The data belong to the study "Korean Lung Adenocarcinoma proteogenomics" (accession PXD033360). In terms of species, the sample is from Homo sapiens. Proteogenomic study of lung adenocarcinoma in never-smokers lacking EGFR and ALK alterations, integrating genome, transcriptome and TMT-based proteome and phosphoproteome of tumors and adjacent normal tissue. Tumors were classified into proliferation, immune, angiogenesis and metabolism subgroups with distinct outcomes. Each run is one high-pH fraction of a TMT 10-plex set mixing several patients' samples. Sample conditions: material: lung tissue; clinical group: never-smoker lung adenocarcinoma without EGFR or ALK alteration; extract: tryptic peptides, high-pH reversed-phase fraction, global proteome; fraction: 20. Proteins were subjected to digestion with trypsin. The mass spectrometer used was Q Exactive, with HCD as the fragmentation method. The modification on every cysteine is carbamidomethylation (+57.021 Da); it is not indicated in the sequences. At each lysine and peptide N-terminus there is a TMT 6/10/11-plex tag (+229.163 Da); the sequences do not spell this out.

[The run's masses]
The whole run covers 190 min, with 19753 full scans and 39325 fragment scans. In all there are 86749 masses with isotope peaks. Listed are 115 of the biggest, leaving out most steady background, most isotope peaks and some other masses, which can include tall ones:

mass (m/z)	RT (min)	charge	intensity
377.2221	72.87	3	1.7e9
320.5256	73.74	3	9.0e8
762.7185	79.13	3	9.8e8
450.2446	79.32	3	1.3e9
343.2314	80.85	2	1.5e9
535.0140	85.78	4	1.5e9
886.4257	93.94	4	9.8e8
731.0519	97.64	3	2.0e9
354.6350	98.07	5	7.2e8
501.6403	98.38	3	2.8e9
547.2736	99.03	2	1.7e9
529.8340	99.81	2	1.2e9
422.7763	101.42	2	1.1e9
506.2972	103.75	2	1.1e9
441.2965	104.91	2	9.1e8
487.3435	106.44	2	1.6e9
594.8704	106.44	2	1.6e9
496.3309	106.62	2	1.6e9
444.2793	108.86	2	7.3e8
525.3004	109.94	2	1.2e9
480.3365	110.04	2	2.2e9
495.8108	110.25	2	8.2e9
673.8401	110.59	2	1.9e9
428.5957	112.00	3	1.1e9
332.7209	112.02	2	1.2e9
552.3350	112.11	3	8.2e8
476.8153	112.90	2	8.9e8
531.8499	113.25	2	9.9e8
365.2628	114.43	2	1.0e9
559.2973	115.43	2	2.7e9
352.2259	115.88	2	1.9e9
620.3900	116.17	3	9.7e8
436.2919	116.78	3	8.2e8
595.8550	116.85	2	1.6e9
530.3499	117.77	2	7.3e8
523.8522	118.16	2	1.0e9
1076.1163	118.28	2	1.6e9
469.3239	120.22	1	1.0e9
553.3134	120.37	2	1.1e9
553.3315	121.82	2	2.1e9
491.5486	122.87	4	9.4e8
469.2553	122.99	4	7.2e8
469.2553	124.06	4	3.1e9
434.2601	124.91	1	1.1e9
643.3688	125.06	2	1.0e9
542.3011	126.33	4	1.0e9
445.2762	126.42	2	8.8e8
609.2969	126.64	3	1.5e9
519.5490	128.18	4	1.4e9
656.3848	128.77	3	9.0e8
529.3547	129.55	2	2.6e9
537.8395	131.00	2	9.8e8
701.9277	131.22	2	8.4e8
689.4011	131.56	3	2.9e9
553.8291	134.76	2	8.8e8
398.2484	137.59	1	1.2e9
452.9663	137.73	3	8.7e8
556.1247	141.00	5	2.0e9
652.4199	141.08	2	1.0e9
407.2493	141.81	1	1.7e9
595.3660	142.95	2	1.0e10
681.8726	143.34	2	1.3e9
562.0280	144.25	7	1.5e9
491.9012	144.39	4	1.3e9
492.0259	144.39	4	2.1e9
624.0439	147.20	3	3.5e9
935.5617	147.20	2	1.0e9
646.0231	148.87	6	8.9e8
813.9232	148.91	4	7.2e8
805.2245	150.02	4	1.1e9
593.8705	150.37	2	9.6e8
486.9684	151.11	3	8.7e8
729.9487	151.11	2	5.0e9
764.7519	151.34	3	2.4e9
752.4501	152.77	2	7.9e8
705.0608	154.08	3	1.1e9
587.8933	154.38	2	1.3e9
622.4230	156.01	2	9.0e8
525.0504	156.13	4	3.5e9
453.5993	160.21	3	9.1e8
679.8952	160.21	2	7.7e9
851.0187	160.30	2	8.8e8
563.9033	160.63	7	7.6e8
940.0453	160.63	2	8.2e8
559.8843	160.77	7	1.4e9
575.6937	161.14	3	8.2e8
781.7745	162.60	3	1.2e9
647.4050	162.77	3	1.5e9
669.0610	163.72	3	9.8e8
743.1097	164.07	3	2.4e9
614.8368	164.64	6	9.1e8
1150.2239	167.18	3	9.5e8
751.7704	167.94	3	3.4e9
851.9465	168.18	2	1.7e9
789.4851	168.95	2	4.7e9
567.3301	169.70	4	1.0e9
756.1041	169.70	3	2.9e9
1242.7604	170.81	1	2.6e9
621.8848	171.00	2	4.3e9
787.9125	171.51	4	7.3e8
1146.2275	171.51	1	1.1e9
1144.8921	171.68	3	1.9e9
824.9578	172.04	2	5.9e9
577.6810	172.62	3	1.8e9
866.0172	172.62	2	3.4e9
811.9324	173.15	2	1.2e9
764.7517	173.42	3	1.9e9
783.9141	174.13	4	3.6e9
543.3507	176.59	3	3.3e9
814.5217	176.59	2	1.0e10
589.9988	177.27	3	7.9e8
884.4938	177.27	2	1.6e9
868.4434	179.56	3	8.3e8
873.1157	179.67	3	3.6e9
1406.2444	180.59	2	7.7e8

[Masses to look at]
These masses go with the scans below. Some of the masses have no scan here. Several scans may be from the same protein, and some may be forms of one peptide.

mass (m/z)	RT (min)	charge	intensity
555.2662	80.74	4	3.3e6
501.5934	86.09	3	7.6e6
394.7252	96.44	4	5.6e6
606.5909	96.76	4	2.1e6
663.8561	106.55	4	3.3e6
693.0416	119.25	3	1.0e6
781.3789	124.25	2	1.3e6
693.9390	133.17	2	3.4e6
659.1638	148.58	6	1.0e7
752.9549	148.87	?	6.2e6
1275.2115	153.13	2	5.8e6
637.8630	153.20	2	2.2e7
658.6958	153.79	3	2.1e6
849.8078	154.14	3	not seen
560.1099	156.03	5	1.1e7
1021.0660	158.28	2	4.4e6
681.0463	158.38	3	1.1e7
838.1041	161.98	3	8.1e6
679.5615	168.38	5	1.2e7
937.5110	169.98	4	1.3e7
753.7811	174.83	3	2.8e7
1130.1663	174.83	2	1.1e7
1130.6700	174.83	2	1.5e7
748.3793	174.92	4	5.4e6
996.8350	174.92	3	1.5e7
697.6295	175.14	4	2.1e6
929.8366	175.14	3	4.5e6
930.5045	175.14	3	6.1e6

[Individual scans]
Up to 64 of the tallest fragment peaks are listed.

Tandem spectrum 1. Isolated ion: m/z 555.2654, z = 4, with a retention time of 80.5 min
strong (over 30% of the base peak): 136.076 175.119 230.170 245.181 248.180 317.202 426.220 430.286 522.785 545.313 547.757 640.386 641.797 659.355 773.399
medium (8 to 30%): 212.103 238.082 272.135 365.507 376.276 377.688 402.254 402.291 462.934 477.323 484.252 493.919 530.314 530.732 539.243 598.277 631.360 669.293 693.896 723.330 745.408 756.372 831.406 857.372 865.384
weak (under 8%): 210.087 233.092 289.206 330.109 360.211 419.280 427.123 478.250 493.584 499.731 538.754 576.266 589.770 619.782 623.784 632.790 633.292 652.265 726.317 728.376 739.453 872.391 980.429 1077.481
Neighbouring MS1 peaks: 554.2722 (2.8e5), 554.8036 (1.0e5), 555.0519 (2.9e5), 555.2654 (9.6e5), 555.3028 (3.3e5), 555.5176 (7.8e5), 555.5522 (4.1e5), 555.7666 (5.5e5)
Ions assigned: {"136.076": "Y immonium", "545.313": "b3", "426.220": "y3", "773.399": "b5", "659.355": "b4", "547.757": "y9++", "641.797": "y11++", "317.202": "b1", "430.286": "b2", "230.170": "cleaved tag", "175.119": "y1", "745.408": "a5", "539.243": "y9-NH3++", "402.291": "a2", "756.372": "b5-NH3", "631.360": "a4", "377.688": "y6++", "669.293": "int PNERGD", "723.330": "y12++", "212.103": "int PN", "272.135": "y2-NH3", "365.507": "y9+++", "1077.481": "y9-NH3", "633.292": "y11-H2O++ isotope", "289.206": "a1", "538.754": "y9-H2O++", "632.790": "y11-H2O++", "589.770": "y10-NH3++", "980.429": "y8-NH3"}
Suggested sequence: SLDNNYSTPNERGDHNR
Probability: 99%
Protein: Catenin delta-1 (CTNND1, O60716)

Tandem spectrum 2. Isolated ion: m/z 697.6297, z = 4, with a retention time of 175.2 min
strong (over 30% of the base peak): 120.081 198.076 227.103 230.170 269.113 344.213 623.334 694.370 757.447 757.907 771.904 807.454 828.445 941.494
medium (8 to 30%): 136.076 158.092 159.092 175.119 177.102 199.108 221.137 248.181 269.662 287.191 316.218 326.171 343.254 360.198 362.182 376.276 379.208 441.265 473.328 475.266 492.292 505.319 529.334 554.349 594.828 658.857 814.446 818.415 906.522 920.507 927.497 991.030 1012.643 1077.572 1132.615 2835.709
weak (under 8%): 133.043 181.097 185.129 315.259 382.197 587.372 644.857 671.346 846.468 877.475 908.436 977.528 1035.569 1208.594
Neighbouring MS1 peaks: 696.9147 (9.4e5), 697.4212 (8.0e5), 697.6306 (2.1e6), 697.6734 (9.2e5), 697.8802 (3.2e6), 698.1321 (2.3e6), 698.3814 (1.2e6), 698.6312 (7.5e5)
Ions assigned: {"771.904": "b12++", "941.494": "b15++", "344.213": "b2", "694.370": "y6", "828.445": "b13++", "230.170": "cleaved tag", "227.103": "int PE", "623.334": "y5", "807.454": "y7", "120.081": "F immonium", "441.265": "b3", "175.119": "y1", "379.208": "y3", "199.108": "int PE-CO", "906.522": "y8", "492.292": "y4", "991.030": "b16++", "1132.615": "y10", "159.092": "W immonium", "326.171": "int PEV", "362.182": "y3-NH3", "658.857": "b10++", "158.092": "y1-NH3", "287.191": "b1", "594.828": "b9++", "475.266": "y4-NH3", "316.218": "a2", "1035.569": "y9", "185.129": "int IA", "846.468": "b7"}
Suggested sequence: GGPPPPNWRQPELPEVIAMLGFR
Probability: 99%
Protein: Catenin delta-1 (CTNND1, O60716)

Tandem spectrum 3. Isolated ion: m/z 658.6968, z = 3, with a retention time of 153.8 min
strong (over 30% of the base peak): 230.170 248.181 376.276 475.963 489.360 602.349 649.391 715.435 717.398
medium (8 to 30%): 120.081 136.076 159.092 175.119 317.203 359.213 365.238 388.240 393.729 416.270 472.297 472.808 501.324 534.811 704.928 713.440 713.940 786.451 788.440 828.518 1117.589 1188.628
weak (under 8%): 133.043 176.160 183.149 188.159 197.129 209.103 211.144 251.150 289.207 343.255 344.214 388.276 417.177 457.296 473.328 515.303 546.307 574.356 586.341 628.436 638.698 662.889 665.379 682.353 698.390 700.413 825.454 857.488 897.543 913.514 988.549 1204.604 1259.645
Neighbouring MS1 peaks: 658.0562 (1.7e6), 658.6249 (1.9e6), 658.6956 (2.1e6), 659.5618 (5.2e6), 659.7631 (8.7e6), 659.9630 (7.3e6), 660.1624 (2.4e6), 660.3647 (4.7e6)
Ions assigned: {"230.170": "cleaved tag", "376.276": "y1", "649.391": "y3", "602.349": "b3", "715.435": "b4", "489.360": "y2", "416.270": "b2", "828.518": "b5", "1188.628": "b8", "159.092": "W immonium", "393.729": "y4++", "786.451": "y4", "1117.589": "b7", "317.203": "b1", "388.276": "a2", "857.488": "y5", "133.043": "C(cam) immonium", "574.356": "a3", "988.549": "b6", "289.207": "a1", "1259.645": "y8"}
Suggested sequence: SVWILCEAHCLK
Probability: 99%
Protein: Galectin-9 (LGALS9, O00182) (or a close relative)

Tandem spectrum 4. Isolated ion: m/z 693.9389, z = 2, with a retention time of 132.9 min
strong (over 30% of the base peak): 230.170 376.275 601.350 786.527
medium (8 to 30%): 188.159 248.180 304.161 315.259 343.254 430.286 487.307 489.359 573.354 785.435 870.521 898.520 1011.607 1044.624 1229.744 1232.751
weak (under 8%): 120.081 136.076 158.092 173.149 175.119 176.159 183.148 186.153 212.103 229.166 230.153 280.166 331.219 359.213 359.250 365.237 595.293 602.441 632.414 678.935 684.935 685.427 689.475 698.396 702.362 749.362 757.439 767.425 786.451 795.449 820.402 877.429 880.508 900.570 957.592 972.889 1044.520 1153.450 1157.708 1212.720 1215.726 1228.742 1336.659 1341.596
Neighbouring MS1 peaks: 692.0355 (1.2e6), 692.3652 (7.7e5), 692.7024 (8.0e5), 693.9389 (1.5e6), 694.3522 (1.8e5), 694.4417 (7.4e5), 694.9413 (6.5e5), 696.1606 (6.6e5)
Ions assigned: {"230.170": "cleaved tag", "376.275": "y1", "601.350": "b4", "786.527": "y5", "315.259": "a1", "343.254": "b1", "489.359": "y2", "1044.624": "y8", "573.354": "a4", "785.435": "b6", "898.520": "b7", "487.307": "b3", "430.286": "b2", "1011.607": "b8", "870.521": "a7", "685.427": "p-NH3++", "602.441": "y3", "957.592": "y7", "689.475": "y4", "684.935": "p-H2O++", "880.508": "b7-H2O", "900.570": "y6", "767.425": "b6-H2O", "757.439": "a6", "359.250": "y1-NH3", "212.103": "int NP", "698.396": "b5"}
Suggested sequence: ISGNPSLIK
Probability: 99%
Protein: Forkhead box protein P1 (FOXP1, Q9H334)

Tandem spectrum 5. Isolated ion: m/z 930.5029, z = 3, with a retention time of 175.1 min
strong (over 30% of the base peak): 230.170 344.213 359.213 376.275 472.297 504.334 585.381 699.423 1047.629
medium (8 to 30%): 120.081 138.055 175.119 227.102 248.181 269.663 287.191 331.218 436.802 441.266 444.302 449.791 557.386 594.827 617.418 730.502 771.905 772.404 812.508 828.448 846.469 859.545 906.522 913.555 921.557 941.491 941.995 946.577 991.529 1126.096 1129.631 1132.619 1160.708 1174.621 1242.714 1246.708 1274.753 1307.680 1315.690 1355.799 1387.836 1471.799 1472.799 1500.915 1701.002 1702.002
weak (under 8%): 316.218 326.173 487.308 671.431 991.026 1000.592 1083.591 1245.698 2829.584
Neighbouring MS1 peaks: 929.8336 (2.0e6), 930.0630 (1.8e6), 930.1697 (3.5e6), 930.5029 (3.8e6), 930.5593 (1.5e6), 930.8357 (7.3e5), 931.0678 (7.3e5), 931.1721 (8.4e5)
Ions assigned: {"230.170": "cleaved tag", "344.213": "b2", "1132.619": "y10", "941.995": "b15++ isotope", "441.266": "b3", "1472.799": "y13 isotope", "1471.799": "y13", "991.529": "b16++ isotope", "175.119": "y1", "941.491": "b15++", "287.191": "b1", "594.827": "b9++", "846.469": "b7", "828.448": "b13++", "772.404": "b12++ isotope", "120.081": "F immonium", "771.905": "b12++", "1246.708": "y11 isotope", "906.522": "y8", "991.026": "b16++", "1245.698": "y11", "316.218": "a2"}
Suggested sequence: GGPPPPNWRQPELPEVIAMLGFR picked at isotope +2
Probability: 95%
Protein: Catenin delta-1 (CTNND1, O60716)

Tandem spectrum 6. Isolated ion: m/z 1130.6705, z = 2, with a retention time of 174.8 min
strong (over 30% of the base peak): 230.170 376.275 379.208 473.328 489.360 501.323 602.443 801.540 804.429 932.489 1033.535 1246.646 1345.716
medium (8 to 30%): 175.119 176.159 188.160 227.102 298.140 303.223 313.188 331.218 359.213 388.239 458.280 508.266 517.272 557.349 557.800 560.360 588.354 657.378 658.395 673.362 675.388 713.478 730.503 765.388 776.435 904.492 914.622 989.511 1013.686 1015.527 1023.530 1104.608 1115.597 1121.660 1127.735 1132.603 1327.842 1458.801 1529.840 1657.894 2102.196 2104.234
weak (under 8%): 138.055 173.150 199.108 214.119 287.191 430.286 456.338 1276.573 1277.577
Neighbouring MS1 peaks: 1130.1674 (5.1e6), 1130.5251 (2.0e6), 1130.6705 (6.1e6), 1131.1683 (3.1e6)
Ions assigned: {"230.170": "cleaved tag", "376.275": "y1", "489.360": "y2", "1246.646": "b10", "801.540": "y5", "1033.535": "b8", "804.429": "b6", "501.323": "b3", "932.489": "b7", "602.443": "y3", "1345.716": "b11", "473.328": "a3", "388.239": "b2", "588.354": "b4", "914.622": "y6", "730.503": "y4", "1127.735": "y8", "1132.603": "b9", "331.218": "b1", "675.388": "b5", "1458.801": "b12", "1121.660": "p-NH3++", "1657.894": "b14", "776.435": "a6", "1015.527": "b8-H2O", "1327.842": "y10", "1013.686": "y7", "1529.840": "b13", "303.223": "a1", "313.188": "int VNV", "560.360": "a4", "904.492": "a7", "1104.608": "a9", "713.478": "y4-NH3", "657.378": "b5-H2O", "214.119": "int VN"}
Suggested sequence: TGLSSEQTVNVLAQILK picked at isotope +1
Probability: 99%
Protein: General transcription factor IIF subunit 1 (GTF2F1, P35269)

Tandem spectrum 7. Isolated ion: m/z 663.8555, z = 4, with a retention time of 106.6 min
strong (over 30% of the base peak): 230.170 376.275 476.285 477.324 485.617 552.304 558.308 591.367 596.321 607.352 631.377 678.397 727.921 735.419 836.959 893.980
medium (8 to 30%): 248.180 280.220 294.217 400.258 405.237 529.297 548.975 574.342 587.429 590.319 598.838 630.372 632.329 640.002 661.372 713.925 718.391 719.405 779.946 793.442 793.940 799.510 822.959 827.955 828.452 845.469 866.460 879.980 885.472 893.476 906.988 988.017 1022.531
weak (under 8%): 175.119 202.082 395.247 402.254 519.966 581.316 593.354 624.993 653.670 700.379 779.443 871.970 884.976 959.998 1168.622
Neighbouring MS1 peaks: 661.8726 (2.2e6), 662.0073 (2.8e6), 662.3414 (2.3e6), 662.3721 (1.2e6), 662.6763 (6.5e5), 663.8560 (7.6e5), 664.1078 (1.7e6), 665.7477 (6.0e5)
Ions assigned: {"376.275": "y1", "735.419": "y5", "230.170": "cleaved tag", "893.980": "b11++", "477.324": "y2", "727.921": "b8++", "485.617": "b8+++", "591.367": "y3", "596.321": "b11+++", "678.397": "y4", "558.308": "b10+++", "836.959": "b10++", "607.352": "b6++", "400.258": "b3++", "574.342": "y3-NH3", "598.838": "b6-NH3++", "828.452": "b10-NH3++", "718.391": "y5-NH3", "405.237": "b6+++", "799.510": "b3", "793.940": "b9++ isotope", "719.405": "b8-NH3++", "885.472": "b11-NH3++", "827.955": "b10-H2O++", "587.429": "b1", "529.297": "b9+++", "793.442": "b9++", "294.217": "b1++", "866.460": "y6", "661.372": "y4-NH3", "640.002": "b12+++", "1022.531": "b14-H2O++", "988.017": "b13++", "884.976": "b11-H2O++", "202.082": "int SN"}
Suggested sequence: KPDREEIQMSNMGSNTK
Probability: 99%
Protein: Catenin delta-1 (CTNND1, O60716)

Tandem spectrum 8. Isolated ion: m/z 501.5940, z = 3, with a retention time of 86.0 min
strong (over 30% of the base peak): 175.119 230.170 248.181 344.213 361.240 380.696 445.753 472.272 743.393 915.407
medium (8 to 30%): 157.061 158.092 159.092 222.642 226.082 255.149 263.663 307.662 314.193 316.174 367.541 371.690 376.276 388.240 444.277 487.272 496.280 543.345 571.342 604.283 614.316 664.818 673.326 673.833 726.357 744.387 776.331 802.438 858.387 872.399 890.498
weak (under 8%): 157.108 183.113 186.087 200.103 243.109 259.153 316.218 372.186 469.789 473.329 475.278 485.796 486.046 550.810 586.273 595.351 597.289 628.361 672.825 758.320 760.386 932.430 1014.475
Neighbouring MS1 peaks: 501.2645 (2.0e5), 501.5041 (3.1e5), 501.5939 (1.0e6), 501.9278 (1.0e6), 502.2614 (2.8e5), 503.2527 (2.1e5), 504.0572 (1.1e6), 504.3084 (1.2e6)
Ions assigned: {"472.272": "b2", "175.119": "y1", "380.696": "y5++", "230.170": "cleaved tag", "344.213": "b1", "743.393": "b5", "915.407": "y7-NH3", "444.277": "a2", "316.174": "y4++", "159.092": "W immonium", "614.316": "y4-NH3", "371.690": "y5-H2O++", "314.193": "y2-NH3", "307.662": "y4-NH3++", "858.387": "y6-NH3", "571.342": "b3", "158.092": "y1-NH3", "543.345": "a3", "726.357": "b5-NH3", "316.218": "a1", "372.186": "y5-NH3++", "760.386": "y5", "586.273": "int ENWR", "259.153": "y3++", "628.361": "b4", "1014.475": "y8-NH3", "157.108": "y1-H2O", "932.430": "y7"}
Suggested sequence: NQVGDENWRR
Probability: 99%
Protein: Transportin-1 (TNPO1, Q92973)

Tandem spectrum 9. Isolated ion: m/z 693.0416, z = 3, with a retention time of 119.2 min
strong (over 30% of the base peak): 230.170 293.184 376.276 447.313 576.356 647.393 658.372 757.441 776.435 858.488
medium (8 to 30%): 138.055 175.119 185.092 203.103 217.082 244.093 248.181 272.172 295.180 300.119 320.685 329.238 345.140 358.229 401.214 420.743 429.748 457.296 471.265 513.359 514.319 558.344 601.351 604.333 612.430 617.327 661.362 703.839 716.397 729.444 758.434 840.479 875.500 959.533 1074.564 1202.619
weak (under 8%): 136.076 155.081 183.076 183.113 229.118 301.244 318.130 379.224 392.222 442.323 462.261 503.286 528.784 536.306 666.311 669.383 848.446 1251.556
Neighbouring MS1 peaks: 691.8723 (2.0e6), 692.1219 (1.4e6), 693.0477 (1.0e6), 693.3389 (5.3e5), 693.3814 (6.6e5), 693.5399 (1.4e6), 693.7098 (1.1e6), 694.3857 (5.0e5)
Ions assigned: {"230.170": "cleaved tag", "757.441": "b6", "376.276": "y1", "658.372": "b5", "447.313": "y2", "776.435": "y5", "647.393": "y4", "576.356": "y3", "858.488": "b7", "1074.564": "b9", "358.229": "b1", "601.351": "b4", "729.444": "a6", "457.296": "b2", "1202.619": "b10", "244.093": "int DQ", "840.479": "b7-H2O", "875.500": "y6", "514.319": "b3", "185.092": "int TT-H2O", "300.119": "int TTD-H2O", "558.344": "y3-H2O", "217.082": "int TD", "959.533": "b8", "345.140": "int TDQ", "203.103": "int TT", "318.130": "int TTD", "229.118": "int VQ(+0.98)"}
Suggested sequence: QVGSGVTTDQVQ(+0.98)AEAK
Probability: 99%
Protein: Immunoglobulin heavy constant mu (IGHM, P01871) (or a close relative)

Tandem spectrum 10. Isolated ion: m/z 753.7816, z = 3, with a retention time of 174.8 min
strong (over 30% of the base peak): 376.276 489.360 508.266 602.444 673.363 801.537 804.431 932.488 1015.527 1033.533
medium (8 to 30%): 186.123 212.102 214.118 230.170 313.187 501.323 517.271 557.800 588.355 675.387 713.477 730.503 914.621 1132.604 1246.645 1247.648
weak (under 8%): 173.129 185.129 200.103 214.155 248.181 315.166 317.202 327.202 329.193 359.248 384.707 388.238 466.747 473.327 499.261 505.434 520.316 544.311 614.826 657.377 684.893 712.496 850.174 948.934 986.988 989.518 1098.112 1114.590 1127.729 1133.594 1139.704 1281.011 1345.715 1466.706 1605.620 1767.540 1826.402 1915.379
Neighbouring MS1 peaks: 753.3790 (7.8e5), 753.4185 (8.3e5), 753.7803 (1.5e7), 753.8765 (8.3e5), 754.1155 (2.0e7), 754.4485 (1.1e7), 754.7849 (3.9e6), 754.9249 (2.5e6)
Ions assigned: {"489.360": "y2", "376.276": "y1", "804.431": "b6", "602.444": "y3", "801.537": "y5", "932.488": "b7", "1033.533": "b8", "1015.527": "b8-H2O", "230.170": "cleaved tag", "730.503": "y4", "313.187": "int VNV", "588.355": "b4", "914.621": "y6", "675.387": "b5", "214.118": "int VN", "501.323": "b3", "1247.648": "b10 isotope", "186.123": "int VN-CO", "1132.604": "b9", "1246.645": "b10", "713.477": "y4-NH3", "657.377": "b5-H2O", "712.496": "y4-H2O", "1345.715": "b11", "327.202": "int NVL", "200.103": "int AQ", "1114.590": "b9-H2O", "1127.729": "y8", "388.238": "b2", "473.327": "a3", "359.248": "y1-NH3", "185.129": "int LA", "315.166": "int TVN"}
Suggested sequence: TGLSSEQTVNVLAQILK
Probability: 99%
Protein: General transcription factor IIF subunit 1 (GTF2F1, P35269)

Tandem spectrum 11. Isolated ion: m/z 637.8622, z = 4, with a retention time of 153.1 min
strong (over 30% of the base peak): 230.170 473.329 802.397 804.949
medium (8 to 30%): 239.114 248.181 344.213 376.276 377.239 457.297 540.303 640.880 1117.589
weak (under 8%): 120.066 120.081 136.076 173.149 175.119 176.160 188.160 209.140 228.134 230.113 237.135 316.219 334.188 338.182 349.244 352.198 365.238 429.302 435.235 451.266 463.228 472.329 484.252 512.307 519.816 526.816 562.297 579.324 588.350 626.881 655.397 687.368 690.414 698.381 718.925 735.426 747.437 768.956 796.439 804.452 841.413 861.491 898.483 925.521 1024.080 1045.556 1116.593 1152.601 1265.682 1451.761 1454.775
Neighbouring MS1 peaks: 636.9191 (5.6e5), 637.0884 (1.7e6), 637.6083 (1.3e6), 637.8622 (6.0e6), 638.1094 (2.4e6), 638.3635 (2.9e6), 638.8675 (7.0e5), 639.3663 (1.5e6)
Ions assigned: {"804.949": "b13++", "230.170": "cleaved tag", "344.213": "b1", "457.297": "b2", "640.880": "b9++", "352.198": "int LTH", "338.182": "int THV", "429.302": "a2", "747.437": "b12++", "925.521": "b15++", "655.397": "b4", "519.816": "b7++", "796.439": "b13-NH3++", "718.925": "b11++", "861.491": "b14++", "1024.080": "b17-NH3++", "690.414": "b10++", "698.381": "y6", "484.252": "y4", "451.266": "int LTHV", "334.188": "int LTH-H2O", "230.113": "y2-H2O", "120.066": "y1", "316.219": "a1"}
Suggested sequence: NLPTINRLEVGGDIQLTHVQT picked at isotope +1
Probability: 90%
Protein: Galectin-9 (LGALS9, O00182)

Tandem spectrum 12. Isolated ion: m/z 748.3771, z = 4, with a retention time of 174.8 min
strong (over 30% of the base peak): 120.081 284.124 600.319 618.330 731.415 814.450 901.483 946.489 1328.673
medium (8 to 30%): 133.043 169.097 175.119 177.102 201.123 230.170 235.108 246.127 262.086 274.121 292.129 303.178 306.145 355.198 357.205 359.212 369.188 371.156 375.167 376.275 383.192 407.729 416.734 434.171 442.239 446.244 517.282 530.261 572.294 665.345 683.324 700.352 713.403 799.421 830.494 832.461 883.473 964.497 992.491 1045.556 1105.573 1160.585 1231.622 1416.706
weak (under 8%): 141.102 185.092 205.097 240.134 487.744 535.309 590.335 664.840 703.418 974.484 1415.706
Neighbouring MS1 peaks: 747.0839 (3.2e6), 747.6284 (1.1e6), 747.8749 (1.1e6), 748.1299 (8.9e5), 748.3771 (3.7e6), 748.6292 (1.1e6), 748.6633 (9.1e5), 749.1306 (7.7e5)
Ions assigned: {"618.330": "b4", "284.124": "int PAD", "731.415": "b5", "946.489": "y7-CH4SO", "120.081": "F immonium", "600.319": "b4-H2O", "1328.673": "y11-CH4SO", "814.450": "b6-H2O", "517.282": "b3", "992.491": "b7", "832.461": "b6", "700.352": "y5-CH4SO", "1045.556": "y8-CH4SO", "799.421": "y6-CH4SO", "133.043": "C(cam) immonium", "572.294": "y4-CH4SO", "1160.585": "y9-CH4SO", "230.170": "cleaved tag", "371.156": "int SPAD", "383.192": "int PADV", "359.212": "b1", "964.497": "a7", "1416.706": "y12-CH4SO isotope", "713.403": "b5-H2O", "446.244": "b2", "1105.573": "b8", "1231.622": "y10-CH4SO", "375.167": "int ITC", "303.178": "y2", "292.129": "int GFS", "530.261": "int PADVF", "175.119": "y1", "306.145": "int TGF", "590.335": "a4", "974.484": "b7-H2O", "1415.706": "y12-CH4SO", "703.418": "a5"}
Suggested sequence: ESATITCLVTGFSPADVFVQWM(+15.99)QR picked at isotope +2
Probability: 85%
Alternatives: something unlisted (15%)
Protein: Immunoglobulin heavy constant mu (IGHM, P01871) (or a close relative)

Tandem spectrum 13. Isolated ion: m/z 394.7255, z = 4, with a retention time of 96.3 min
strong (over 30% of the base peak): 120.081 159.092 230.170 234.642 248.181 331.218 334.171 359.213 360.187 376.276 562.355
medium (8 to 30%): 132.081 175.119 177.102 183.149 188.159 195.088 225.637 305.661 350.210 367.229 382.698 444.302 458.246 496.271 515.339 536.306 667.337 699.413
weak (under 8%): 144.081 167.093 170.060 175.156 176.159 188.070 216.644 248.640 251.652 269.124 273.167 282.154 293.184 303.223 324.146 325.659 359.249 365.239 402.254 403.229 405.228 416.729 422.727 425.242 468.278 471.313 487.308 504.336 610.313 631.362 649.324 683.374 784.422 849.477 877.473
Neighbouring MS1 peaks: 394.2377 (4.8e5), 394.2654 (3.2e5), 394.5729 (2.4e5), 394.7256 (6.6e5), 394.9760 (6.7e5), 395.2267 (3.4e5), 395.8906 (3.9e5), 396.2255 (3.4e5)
Ions assigned: {"376.276": "y1", "230.170": "cleaved tag", "562.355": "y2", "359.213": "b1", "334.171": "b4++", "159.092": "W immonium", "331.218": "a1", "496.271": "b2", "667.337": "b4", "305.661": "b3++", "350.210": "y3++", "382.698": "b5++", "699.413": "y3", "468.278": "a2", "273.167": "y2-NH3++", "325.659": "b4-NH3++", "248.640": "b2++", "849.477": "a6", "324.146": "int HW", "877.473": "b6", "359.249": "y1-NH3", "649.324": "b4-H2O", "610.313": "b3", "269.124": "int NGP"}
Suggested sequence: EHNGPIHWK
Probability: 99%
Protein: Carbonic anhydrase 13 (CA13, Q8N1Q1)

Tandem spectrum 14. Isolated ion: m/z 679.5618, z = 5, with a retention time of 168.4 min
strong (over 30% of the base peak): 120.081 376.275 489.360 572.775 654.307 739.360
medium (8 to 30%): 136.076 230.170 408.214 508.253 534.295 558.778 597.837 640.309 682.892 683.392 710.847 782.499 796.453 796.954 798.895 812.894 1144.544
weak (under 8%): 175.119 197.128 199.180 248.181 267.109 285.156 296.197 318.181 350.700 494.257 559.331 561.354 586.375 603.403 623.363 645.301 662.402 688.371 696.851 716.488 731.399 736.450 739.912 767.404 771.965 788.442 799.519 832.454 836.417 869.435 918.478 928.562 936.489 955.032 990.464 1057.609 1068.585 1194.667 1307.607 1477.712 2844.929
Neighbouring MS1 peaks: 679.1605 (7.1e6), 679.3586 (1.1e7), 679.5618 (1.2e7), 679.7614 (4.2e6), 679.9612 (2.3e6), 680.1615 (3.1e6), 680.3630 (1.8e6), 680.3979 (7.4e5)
Ions assigned: {"739.360": "b11++", "572.775": "b8++", "654.307": "b9++", "120.081": "F immonium", "489.360": "y2", "376.275": "y1", "812.894": "b12++", "408.214": "b5++", "136.076": "Y immonium", "710.847": "b10++", "230.170": "cleaved tag", "508.253": "b7++", "1144.544": "b8", "603.403": "y3", "1057.609": "y7-CH4SO", "586.375": "y3-NH3", "285.156": "int LNG", "928.562": "y6-CH4SO", "1194.667": "y8-CH4SO", "267.109": "int HE", "716.488": "y4", "1477.712": "b11", "318.181": "int LGF", "869.435": "b13++", "1307.607": "b9", "645.301": "b9-H2O++", "350.700": "b4++", "799.519": "y5-CH4SO"}
Suggested sequence: GRQEDAEEYLGFILNGLHEEM(+15.99)LNLK picked at isotope +1
Probability: 75%
Alternatives: GRQEDAEEYLGFILN(+0.98)GLHEEM(+15.99)LNLK (15%)
Either deamidation, or the instrument picked a heavier isotope.
Protein: Ubiquitin carboxyl-terminal hydrolase 10 (USP10, Q14694)

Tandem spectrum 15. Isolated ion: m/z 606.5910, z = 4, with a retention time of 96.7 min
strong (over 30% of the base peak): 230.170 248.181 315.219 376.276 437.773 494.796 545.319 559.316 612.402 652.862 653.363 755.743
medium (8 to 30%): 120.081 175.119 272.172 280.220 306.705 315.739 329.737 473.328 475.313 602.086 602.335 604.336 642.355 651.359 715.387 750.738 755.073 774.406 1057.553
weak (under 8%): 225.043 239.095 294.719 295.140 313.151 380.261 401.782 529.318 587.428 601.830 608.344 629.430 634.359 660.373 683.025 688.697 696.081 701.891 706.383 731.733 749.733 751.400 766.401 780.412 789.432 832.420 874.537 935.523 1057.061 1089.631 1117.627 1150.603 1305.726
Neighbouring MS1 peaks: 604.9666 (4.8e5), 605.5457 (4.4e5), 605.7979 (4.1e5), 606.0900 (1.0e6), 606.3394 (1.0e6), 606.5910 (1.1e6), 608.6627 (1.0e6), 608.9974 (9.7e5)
Ions assigned: {"230.170": "cleaved tag", "437.773": "b4++", "315.219": "y3++", "559.316": "b6++", "653.363": "y9++ isotope", "652.862": "y9++", "376.276": "y1", "612.402": "y3-NH3", "494.796": "b5++", "306.705": "y3-NH3++", "715.387": "b9++", "120.081": "F immonium", "774.406": "y11++", "604.336": "y8++", "651.359": "b8++", "329.737": "b2++", "602.086": "p-NH3++++ isotope", "642.355": "b8-H2O++", "602.335": "p-NH3++++ 2nd isotope", "1117.627": "b6", "874.537": "b4", "295.140": "int PSQ-H2O", "706.383": "b9-H2O++", "380.261": "b3++", "313.151": "int PSQ", "601.830": "p-NH3++++", "1089.631": "a6", "629.430": "y3", "780.412": "b10-NH3++", "587.428": "b1"}
Suggested sequence: KATDNEPSQFSEPRK picked at isotope +2
Probability: 99%
Protein: EMILIN-2 (EMILIN2, Q9BXX0)

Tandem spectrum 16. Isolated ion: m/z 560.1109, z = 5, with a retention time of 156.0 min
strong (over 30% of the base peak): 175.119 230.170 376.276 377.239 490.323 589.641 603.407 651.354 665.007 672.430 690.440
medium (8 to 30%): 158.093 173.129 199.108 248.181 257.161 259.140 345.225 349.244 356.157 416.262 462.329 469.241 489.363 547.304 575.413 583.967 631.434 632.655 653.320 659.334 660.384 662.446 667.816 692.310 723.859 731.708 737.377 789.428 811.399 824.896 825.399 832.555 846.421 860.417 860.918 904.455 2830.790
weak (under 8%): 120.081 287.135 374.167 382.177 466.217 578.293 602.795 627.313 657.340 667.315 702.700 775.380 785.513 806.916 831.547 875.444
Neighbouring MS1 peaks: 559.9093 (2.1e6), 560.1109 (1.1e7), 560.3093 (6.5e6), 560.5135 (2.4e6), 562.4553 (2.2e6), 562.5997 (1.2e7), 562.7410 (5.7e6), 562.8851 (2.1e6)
Ions assigned: {"490.323": "b2", "377.239": "b1", "665.007": "y18+++", "690.440": "b4", "672.430": "b4-H2O", "603.407": "b3", "175.119": "y1", "589.641": "y16+++", "230.170": "cleaved tag", "651.354": "y12++", "632.655": "y17+++", "416.262": "y4", "692.310": "int PEHRGD", "462.329": "a2", "547.304": "y5", "904.455": "y8", "349.244": "a1", "737.377": "y14++", "660.384": "y6", "257.161": "y2-NH3", "789.428": "y7", "731.708": "y20+++", "662.446": "a4", "158.093": "y1-NH3", "575.413": "a3", "345.225": "y3", "466.217": "int HRGD", "875.444": "y16-NH3++", "806.916": "y15-NH3++", "702.700": "y19+++", "785.513": "b5-H2O", "120.081": "F immonium"}
Suggested sequence: FLLSLPEHRGDAAVRDELMAAVR picked at isotope +1
Probability: 99%
Protein: 26S proteasome non-ATPase regulatory subunit 6 (PSMD6, Q15008)

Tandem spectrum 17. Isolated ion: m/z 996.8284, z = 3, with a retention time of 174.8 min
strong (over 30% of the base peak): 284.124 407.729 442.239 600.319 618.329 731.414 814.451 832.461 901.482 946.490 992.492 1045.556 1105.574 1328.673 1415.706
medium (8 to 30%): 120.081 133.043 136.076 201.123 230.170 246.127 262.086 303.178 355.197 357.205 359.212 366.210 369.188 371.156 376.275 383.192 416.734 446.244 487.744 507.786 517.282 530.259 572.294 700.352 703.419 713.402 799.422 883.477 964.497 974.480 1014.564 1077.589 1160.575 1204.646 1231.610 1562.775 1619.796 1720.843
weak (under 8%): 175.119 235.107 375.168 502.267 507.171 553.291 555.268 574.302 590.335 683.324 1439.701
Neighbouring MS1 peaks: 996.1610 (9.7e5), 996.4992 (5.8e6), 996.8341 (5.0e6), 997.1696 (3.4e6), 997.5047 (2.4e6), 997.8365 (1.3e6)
Ions assigned: {"618.329": "b4", "731.414": "b5", "992.492": "b7", "1328.673": "y11-CH4SO", "1105.574": "b8", "832.461": "b6", "1045.556": "y8-CH4SO", "814.451": "b6-H2O", "284.124": "int PAD", "1415.706": "y12-CH4SO", "946.490": "y7-CH4SO", "600.319": "b4-H2O", "1720.843": "y15-CH4SO", "120.081": "F immonium", "964.497": "a7", "1204.646": "b9", "517.282": "b3", "572.294": "y4-CH4SO", "133.043": "C(cam) immonium", "974.480": "b7-H2O", "799.422": "y6-CH4SO", "700.352": "y5-CH4SO", "1619.796": "y14-CH4SO", "230.170": "cleaved tag", "713.402": "b5-H2O", "446.244": "b2", "303.178": "y2", "1562.775": "y13-CH4SO", "359.212": "b1", "703.419": "a5", "383.192": "int PADV", "371.156": "int SPAD", "530.259": "int PADVF", "375.168": "int ITC", "175.119": "y1", "590.335": "a4"}
Suggested sequence: ESATITCLVTGFSPADVFVQWM(+15.99)QR
Probability: 90%
Protein: Immunoglobulin heavy constant mu (IGHM, P01871) (or a close relative)

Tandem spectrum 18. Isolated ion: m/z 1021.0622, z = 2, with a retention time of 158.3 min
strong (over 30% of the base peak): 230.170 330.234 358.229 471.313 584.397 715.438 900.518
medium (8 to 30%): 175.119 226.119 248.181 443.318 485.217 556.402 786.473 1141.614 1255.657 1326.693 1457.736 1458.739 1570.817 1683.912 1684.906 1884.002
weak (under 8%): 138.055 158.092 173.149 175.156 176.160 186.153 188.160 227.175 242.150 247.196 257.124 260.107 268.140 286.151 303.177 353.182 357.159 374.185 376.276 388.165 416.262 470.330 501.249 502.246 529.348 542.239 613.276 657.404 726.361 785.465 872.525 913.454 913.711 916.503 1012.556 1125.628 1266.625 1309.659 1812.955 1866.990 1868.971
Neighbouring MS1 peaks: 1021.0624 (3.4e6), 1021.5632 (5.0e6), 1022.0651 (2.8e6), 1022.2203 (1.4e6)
Ions assigned: {"358.229": "b1", "471.313": "b2", "230.170": "cleaved tag", "584.397": "b3", "330.234": "a1", "900.518": "b6", "715.438": "b4", "1458.739": "y12 isotope", "1141.614": "y9", "1457.736": "y12", "786.473": "b5", "175.119": "y1", "443.318": "a2", "1326.693": "y11", "1684.906": "y14 isotope", "1255.657": "y10", "1570.817": "y13", "226.119": "int PQ", "556.402": "a3", "1683.912": "y14", "485.217": "int PQMQ", "1125.628": "b8", "286.151": "y2-NH3", "357.159": "int PQM", "916.503": "y7", "726.361": "int PQMQQL", "613.276": "int PQMQQ", "785.465": "y6", "303.177": "y2", "657.404": "y5", "242.150": "int QL", "1012.556": "p-NH3++", "388.165": "int QMQ", "872.525": "a6", "501.249": "int MQQL", "260.107": "int QM", "257.124": "int QQ", "529.348": "y4", "158.092": "y1-NH3", "1309.659": "y11-NH3", "227.175": "int LI", "416.262": "y3"}
Suggested sequence: QLIMANPQMQQLIQR
Probability: 99%
Protein: Ubiquilin-1 (UBQLN1, Q9UMX0) (or a close relative)

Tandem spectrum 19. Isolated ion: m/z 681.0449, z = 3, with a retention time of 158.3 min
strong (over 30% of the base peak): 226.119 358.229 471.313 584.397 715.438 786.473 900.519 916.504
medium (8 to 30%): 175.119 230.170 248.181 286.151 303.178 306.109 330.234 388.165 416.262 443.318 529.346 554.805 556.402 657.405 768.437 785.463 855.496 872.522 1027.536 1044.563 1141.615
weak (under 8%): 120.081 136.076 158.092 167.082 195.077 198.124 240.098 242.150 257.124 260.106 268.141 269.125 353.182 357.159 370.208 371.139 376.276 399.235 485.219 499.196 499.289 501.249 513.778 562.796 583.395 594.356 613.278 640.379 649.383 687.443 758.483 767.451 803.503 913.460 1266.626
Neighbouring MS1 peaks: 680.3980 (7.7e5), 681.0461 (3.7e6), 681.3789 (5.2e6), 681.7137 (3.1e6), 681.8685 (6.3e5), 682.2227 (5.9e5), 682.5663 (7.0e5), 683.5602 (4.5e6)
The same neutral mass as scan 18, at another charge and at about the same time. Shared peaks include scan 18's y1, y2, y3, y4, y5, y6, y7 and y9.
Ions assigned: {"584.397": "b3", "471.313": "b2", "715.438": "b4", "358.229": "b1", "916.504": "y7", "786.473": "b5", "226.119": "int PQ", "900.519": "b6", "785.463": "y6", "175.119": "y1", "230.170": "cleaved tag", "1141.615": "y9", "657.405": "y5", "529.346": "y4", "416.262": "y3", "303.178": "y2", "1027.536": "y8-NH3", "1044.563": "y8", "443.318": "a2", "330.234": "a1", "388.165": "int QMQ", "556.402": "a3", "286.151": "y2-NH3", "768.437": "y6-NH3", "872.522": "a6", "198.124": "int PQ-CO", "260.106": "int QM", "242.150": "int QL", "640.379": "y5-NH3", "257.124": "int QQ", "687.443": "a4", "501.249": "int MQQL", "357.159": "int PQM", "485.219": "int PQMQ", "758.483": "a5", "399.235": "y3-NH3", "158.092": "y1-NH3", "370.208": "int QQL", "613.278": "int PQMQQ", "562.796": "y9-NH3++"}
Suggested sequence: QLIMANPQMQQLIQR
Probability: 99%
Protein: Ubiquilin-1 (UBQLN1, Q9UMX0) (or a close relative)

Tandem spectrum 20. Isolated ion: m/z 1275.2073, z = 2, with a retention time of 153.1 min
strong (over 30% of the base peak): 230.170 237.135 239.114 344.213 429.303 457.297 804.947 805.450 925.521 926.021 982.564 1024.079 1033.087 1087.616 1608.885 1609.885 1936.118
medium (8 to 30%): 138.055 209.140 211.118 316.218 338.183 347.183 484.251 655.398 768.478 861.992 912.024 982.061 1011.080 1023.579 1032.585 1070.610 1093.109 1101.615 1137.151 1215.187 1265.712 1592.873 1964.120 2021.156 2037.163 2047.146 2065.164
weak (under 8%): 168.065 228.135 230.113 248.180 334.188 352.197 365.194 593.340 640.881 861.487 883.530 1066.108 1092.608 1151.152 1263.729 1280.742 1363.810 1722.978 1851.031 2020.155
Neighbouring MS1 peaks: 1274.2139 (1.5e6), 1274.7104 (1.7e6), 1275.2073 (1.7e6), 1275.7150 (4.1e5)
Ions assigned: {"344.213": "b1", "805.450": "b13++ isotope", "457.297": "b2", "926.021": "b15++", "1609.885": "b13 isotope", "804.947": "b13++", "237.135": "int HV", "1033.087": "b17++", "239.114": "int TH", "1024.079": "b17-H2O++", "429.303": "a2", "1608.885": "b13", "982.564": "b16++", "230.170": "cleaved tag", "1936.118": "a16", "209.140": "int HV-CO", "1101.615": "b18++", "338.183": "int THV", "2037.163": "a17", "2047.146": "b17-H2O", "484.251": "y4", "2065.164": "b17", "861.992": "b14++ isotope", "316.218": "a1", "655.398": "b4", "1093.109": "b18-NH3++", "1215.187": "b20++", "211.118": "int TH-CO", "768.478": "b5", "1964.120": "b16", "1265.712": "p-H2O++", "1151.152": "b19++", "1092.608": "b18-H2O++", "1851.031": "b15", "352.197": "int LTH", "228.135": "int IN", "334.188": "int LTH-H2O", "230.113": "y2-H2O", "365.194": "int HVQ", "1280.742": "b9", "1263.729": "b9-NH3", "861.487": "b14++"}
Suggested sequence: NLPTINRLEVGGDIQ(+0.98)LTHVQT picked at isotope +1
Probability: 90%
Protein: Galectin-9 (LGALS9, O00182)

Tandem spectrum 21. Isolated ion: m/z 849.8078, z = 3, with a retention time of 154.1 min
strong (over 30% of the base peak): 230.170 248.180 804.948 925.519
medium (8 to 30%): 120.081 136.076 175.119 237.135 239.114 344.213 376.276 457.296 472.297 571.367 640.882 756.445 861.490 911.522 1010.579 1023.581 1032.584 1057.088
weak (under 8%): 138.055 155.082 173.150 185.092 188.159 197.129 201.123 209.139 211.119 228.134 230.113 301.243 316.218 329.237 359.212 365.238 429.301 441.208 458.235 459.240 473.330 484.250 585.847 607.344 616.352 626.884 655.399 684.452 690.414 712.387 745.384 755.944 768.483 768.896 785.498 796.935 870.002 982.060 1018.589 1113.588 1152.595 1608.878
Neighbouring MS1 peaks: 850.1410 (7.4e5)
Ions assigned: {"804.948": "b13++", "230.170": "cleaved tag", "925.519": "b15++", "861.490": "b14++", "344.213": "b1", "457.296": "b2", "1023.581": "b17-H2O++", "640.882": "b9++", "237.135": "int HV", "1032.584": "b17++", "239.114": "int TH", "982.060": "b16++", "690.414": "b10++", "429.301": "a2", "228.134": "int IN", "484.250": "y4", "1608.878": "b13", "209.139": "int HV-CO", "211.119": "int TH-CO", "655.399": "b4", "316.218": "a1", "230.113": "y2-H2O", "768.483": "b5"}
Suggested sequence: NLPTINRLEVGGDIQLTHVQT
Probability: 99%
Protein: Galectin-9 (LGALS9, O00182)

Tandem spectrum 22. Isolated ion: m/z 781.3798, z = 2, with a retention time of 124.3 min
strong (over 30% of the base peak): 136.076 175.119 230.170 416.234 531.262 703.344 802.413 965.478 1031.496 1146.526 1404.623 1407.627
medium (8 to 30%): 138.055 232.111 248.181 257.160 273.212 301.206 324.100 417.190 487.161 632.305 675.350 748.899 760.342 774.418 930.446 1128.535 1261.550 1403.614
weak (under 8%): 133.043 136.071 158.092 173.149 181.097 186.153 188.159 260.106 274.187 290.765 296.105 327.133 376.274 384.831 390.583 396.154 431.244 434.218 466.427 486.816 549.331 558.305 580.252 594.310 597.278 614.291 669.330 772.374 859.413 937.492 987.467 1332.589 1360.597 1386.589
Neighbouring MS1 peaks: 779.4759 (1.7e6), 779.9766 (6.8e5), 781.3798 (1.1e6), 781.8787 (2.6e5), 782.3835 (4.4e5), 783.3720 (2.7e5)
Ions assigned: -
Suggested sequence: unassigned

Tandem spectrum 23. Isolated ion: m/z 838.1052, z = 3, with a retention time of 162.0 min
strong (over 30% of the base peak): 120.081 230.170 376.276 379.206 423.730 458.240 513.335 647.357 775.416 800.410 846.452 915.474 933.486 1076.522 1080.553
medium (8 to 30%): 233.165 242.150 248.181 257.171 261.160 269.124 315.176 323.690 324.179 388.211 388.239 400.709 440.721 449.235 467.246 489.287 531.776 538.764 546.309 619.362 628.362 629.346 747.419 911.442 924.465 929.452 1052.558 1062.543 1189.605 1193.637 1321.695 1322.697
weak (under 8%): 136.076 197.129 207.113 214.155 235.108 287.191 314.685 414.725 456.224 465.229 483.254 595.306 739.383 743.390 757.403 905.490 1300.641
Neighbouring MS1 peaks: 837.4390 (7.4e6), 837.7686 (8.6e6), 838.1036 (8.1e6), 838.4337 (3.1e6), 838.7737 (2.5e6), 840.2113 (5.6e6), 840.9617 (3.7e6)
Ions assigned: {"376.276": "y1", "915.474": "b7-H2O", "933.486": "b7", "230.170": "cleaved tag", "775.416": "b5", "846.452": "b6", "747.419": "a5", "136.076": "Y immonium", "905.490": "a7", "739.383": "y10++", "757.403": "b5-H2O"}
Suggested sequence: VM(+15.99)IDAASTEDLEYLMHAK picked at isotope +1
Probability: 30%
Alternatives: VM(+15.99)IDAASTEDLEYLMAHK picked at isotope +1 (15%); something unlisted (55%)
The peaks leave doubt about the order of one residue pair.
Protein: Probable helicase with zinc finger domain (HELZ, P42694), if the peptide is right

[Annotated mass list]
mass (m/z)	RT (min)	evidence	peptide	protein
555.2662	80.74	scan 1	SLDNNYSTPNERGDHNR	CTNND1
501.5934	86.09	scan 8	NQVGDENWRR	TNPO1
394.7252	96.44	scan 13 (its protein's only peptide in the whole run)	EHNGPIHWK	CA13 (rests on one peptide)
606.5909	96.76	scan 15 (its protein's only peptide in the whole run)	KATDNEPSQFSEPRK picked at isotope +2	EMILIN2 (rests on one peptide)
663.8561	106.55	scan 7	KPDREEIQMSNMGSNTK	CTNND1
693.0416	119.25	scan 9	QVGSGVTTDQVQ(+0.98)AEAK	IGHM (or a close relative)
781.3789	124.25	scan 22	not assigned	-
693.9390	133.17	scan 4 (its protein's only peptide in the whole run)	ISGNPSLIK	FOXP1 (rests on one peptide)
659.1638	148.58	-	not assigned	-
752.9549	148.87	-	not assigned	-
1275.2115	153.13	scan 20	NLPTINRLEVGGDIQ(+0.98)LTHVQT picked at isotope +1	LGALS9
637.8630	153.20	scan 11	NLPTINRLEVGGDIQLTHVQT picked at isotope +1	LGALS9
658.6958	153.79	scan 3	SVWILCEAHCLK	LGALS9 (or a close relative)
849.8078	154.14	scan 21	NLPTINRLEVGGDIQLTHVQT	LGALS9
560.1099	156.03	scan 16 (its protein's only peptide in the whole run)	FLLSLPEHRGDAAVRDELMAAVR picked at isotope +1	PSMD6 (rests on one peptide)
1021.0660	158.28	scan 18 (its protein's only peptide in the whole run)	QLIMANPQMQQLIQR	UBQLN1 (or a close relative) (rests on one peptide)
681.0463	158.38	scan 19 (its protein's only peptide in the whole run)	QLIMANPQMQQLIQR	UBQLN1 (or a close relative) (rests on one peptide)
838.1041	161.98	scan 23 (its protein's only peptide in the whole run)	VM(+15.99)IDAASTEDLEYLMHAK picked at isotope +1 (only a guess)	HELZ, if the peptide is right (rests on one peptide)
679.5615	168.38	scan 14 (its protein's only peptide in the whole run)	GRQEDAEEYLGFILNGLHEEM(+15.99)LNLK picked at isotope +1 (uncertain)	USP10 (rests on one peptide)
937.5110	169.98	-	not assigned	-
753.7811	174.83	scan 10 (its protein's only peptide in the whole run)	TGLSSEQTVNVLAQILK	GTF2F1 (rests on one peptide)
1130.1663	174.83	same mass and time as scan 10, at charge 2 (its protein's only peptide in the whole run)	TGLSSEQTVNVLAQILK	GTF2F1 (rests on one peptide)
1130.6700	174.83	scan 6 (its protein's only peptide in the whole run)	TGLSSEQTVNVLAQILK picked at isotope +1	GTF2F1 (rests on one peptide)
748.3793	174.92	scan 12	ESATITCLVTGFSPADVFVQWM(+15.99)QR picked at isotope +2	IGHM (or a close relative)
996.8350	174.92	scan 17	ESATITCLVTGFSPADVFVQWM(+15.99)QR	IGHM (or a close relative)
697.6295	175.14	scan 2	GGPPPPNWRQPELPEVIAMLGFR	CTNND1
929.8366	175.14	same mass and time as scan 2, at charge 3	GGPPPPNWRQPELPEVIAMLGFR	CTNND1
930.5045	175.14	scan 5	GGPPPPNWRQPELPEVIAMLGFR picked at isotope +2	CTNND1

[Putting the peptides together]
- Scans 1, 2, 5 and 7: 3 peptides of Catenin delta-1 (CTNND1, O60716). These scans cover residues 356-378 and 882-915 of its 968 residues.
- Scans 3, 11, 20 and 21: 2 peptides of Galectin-9 (LGALS9, O00182). These scans cover residues 307-318 and 335-355 of its 355 residues. 1 of the peptides could also come from a close relative.
- Scans 9, 12 and 17: 2 peptides of Immunoglobulin heavy constant mu (IGHM, P01871). These scans cover residues 154-169 and 345-368 of its 474 residues. Each could also come from a close relative.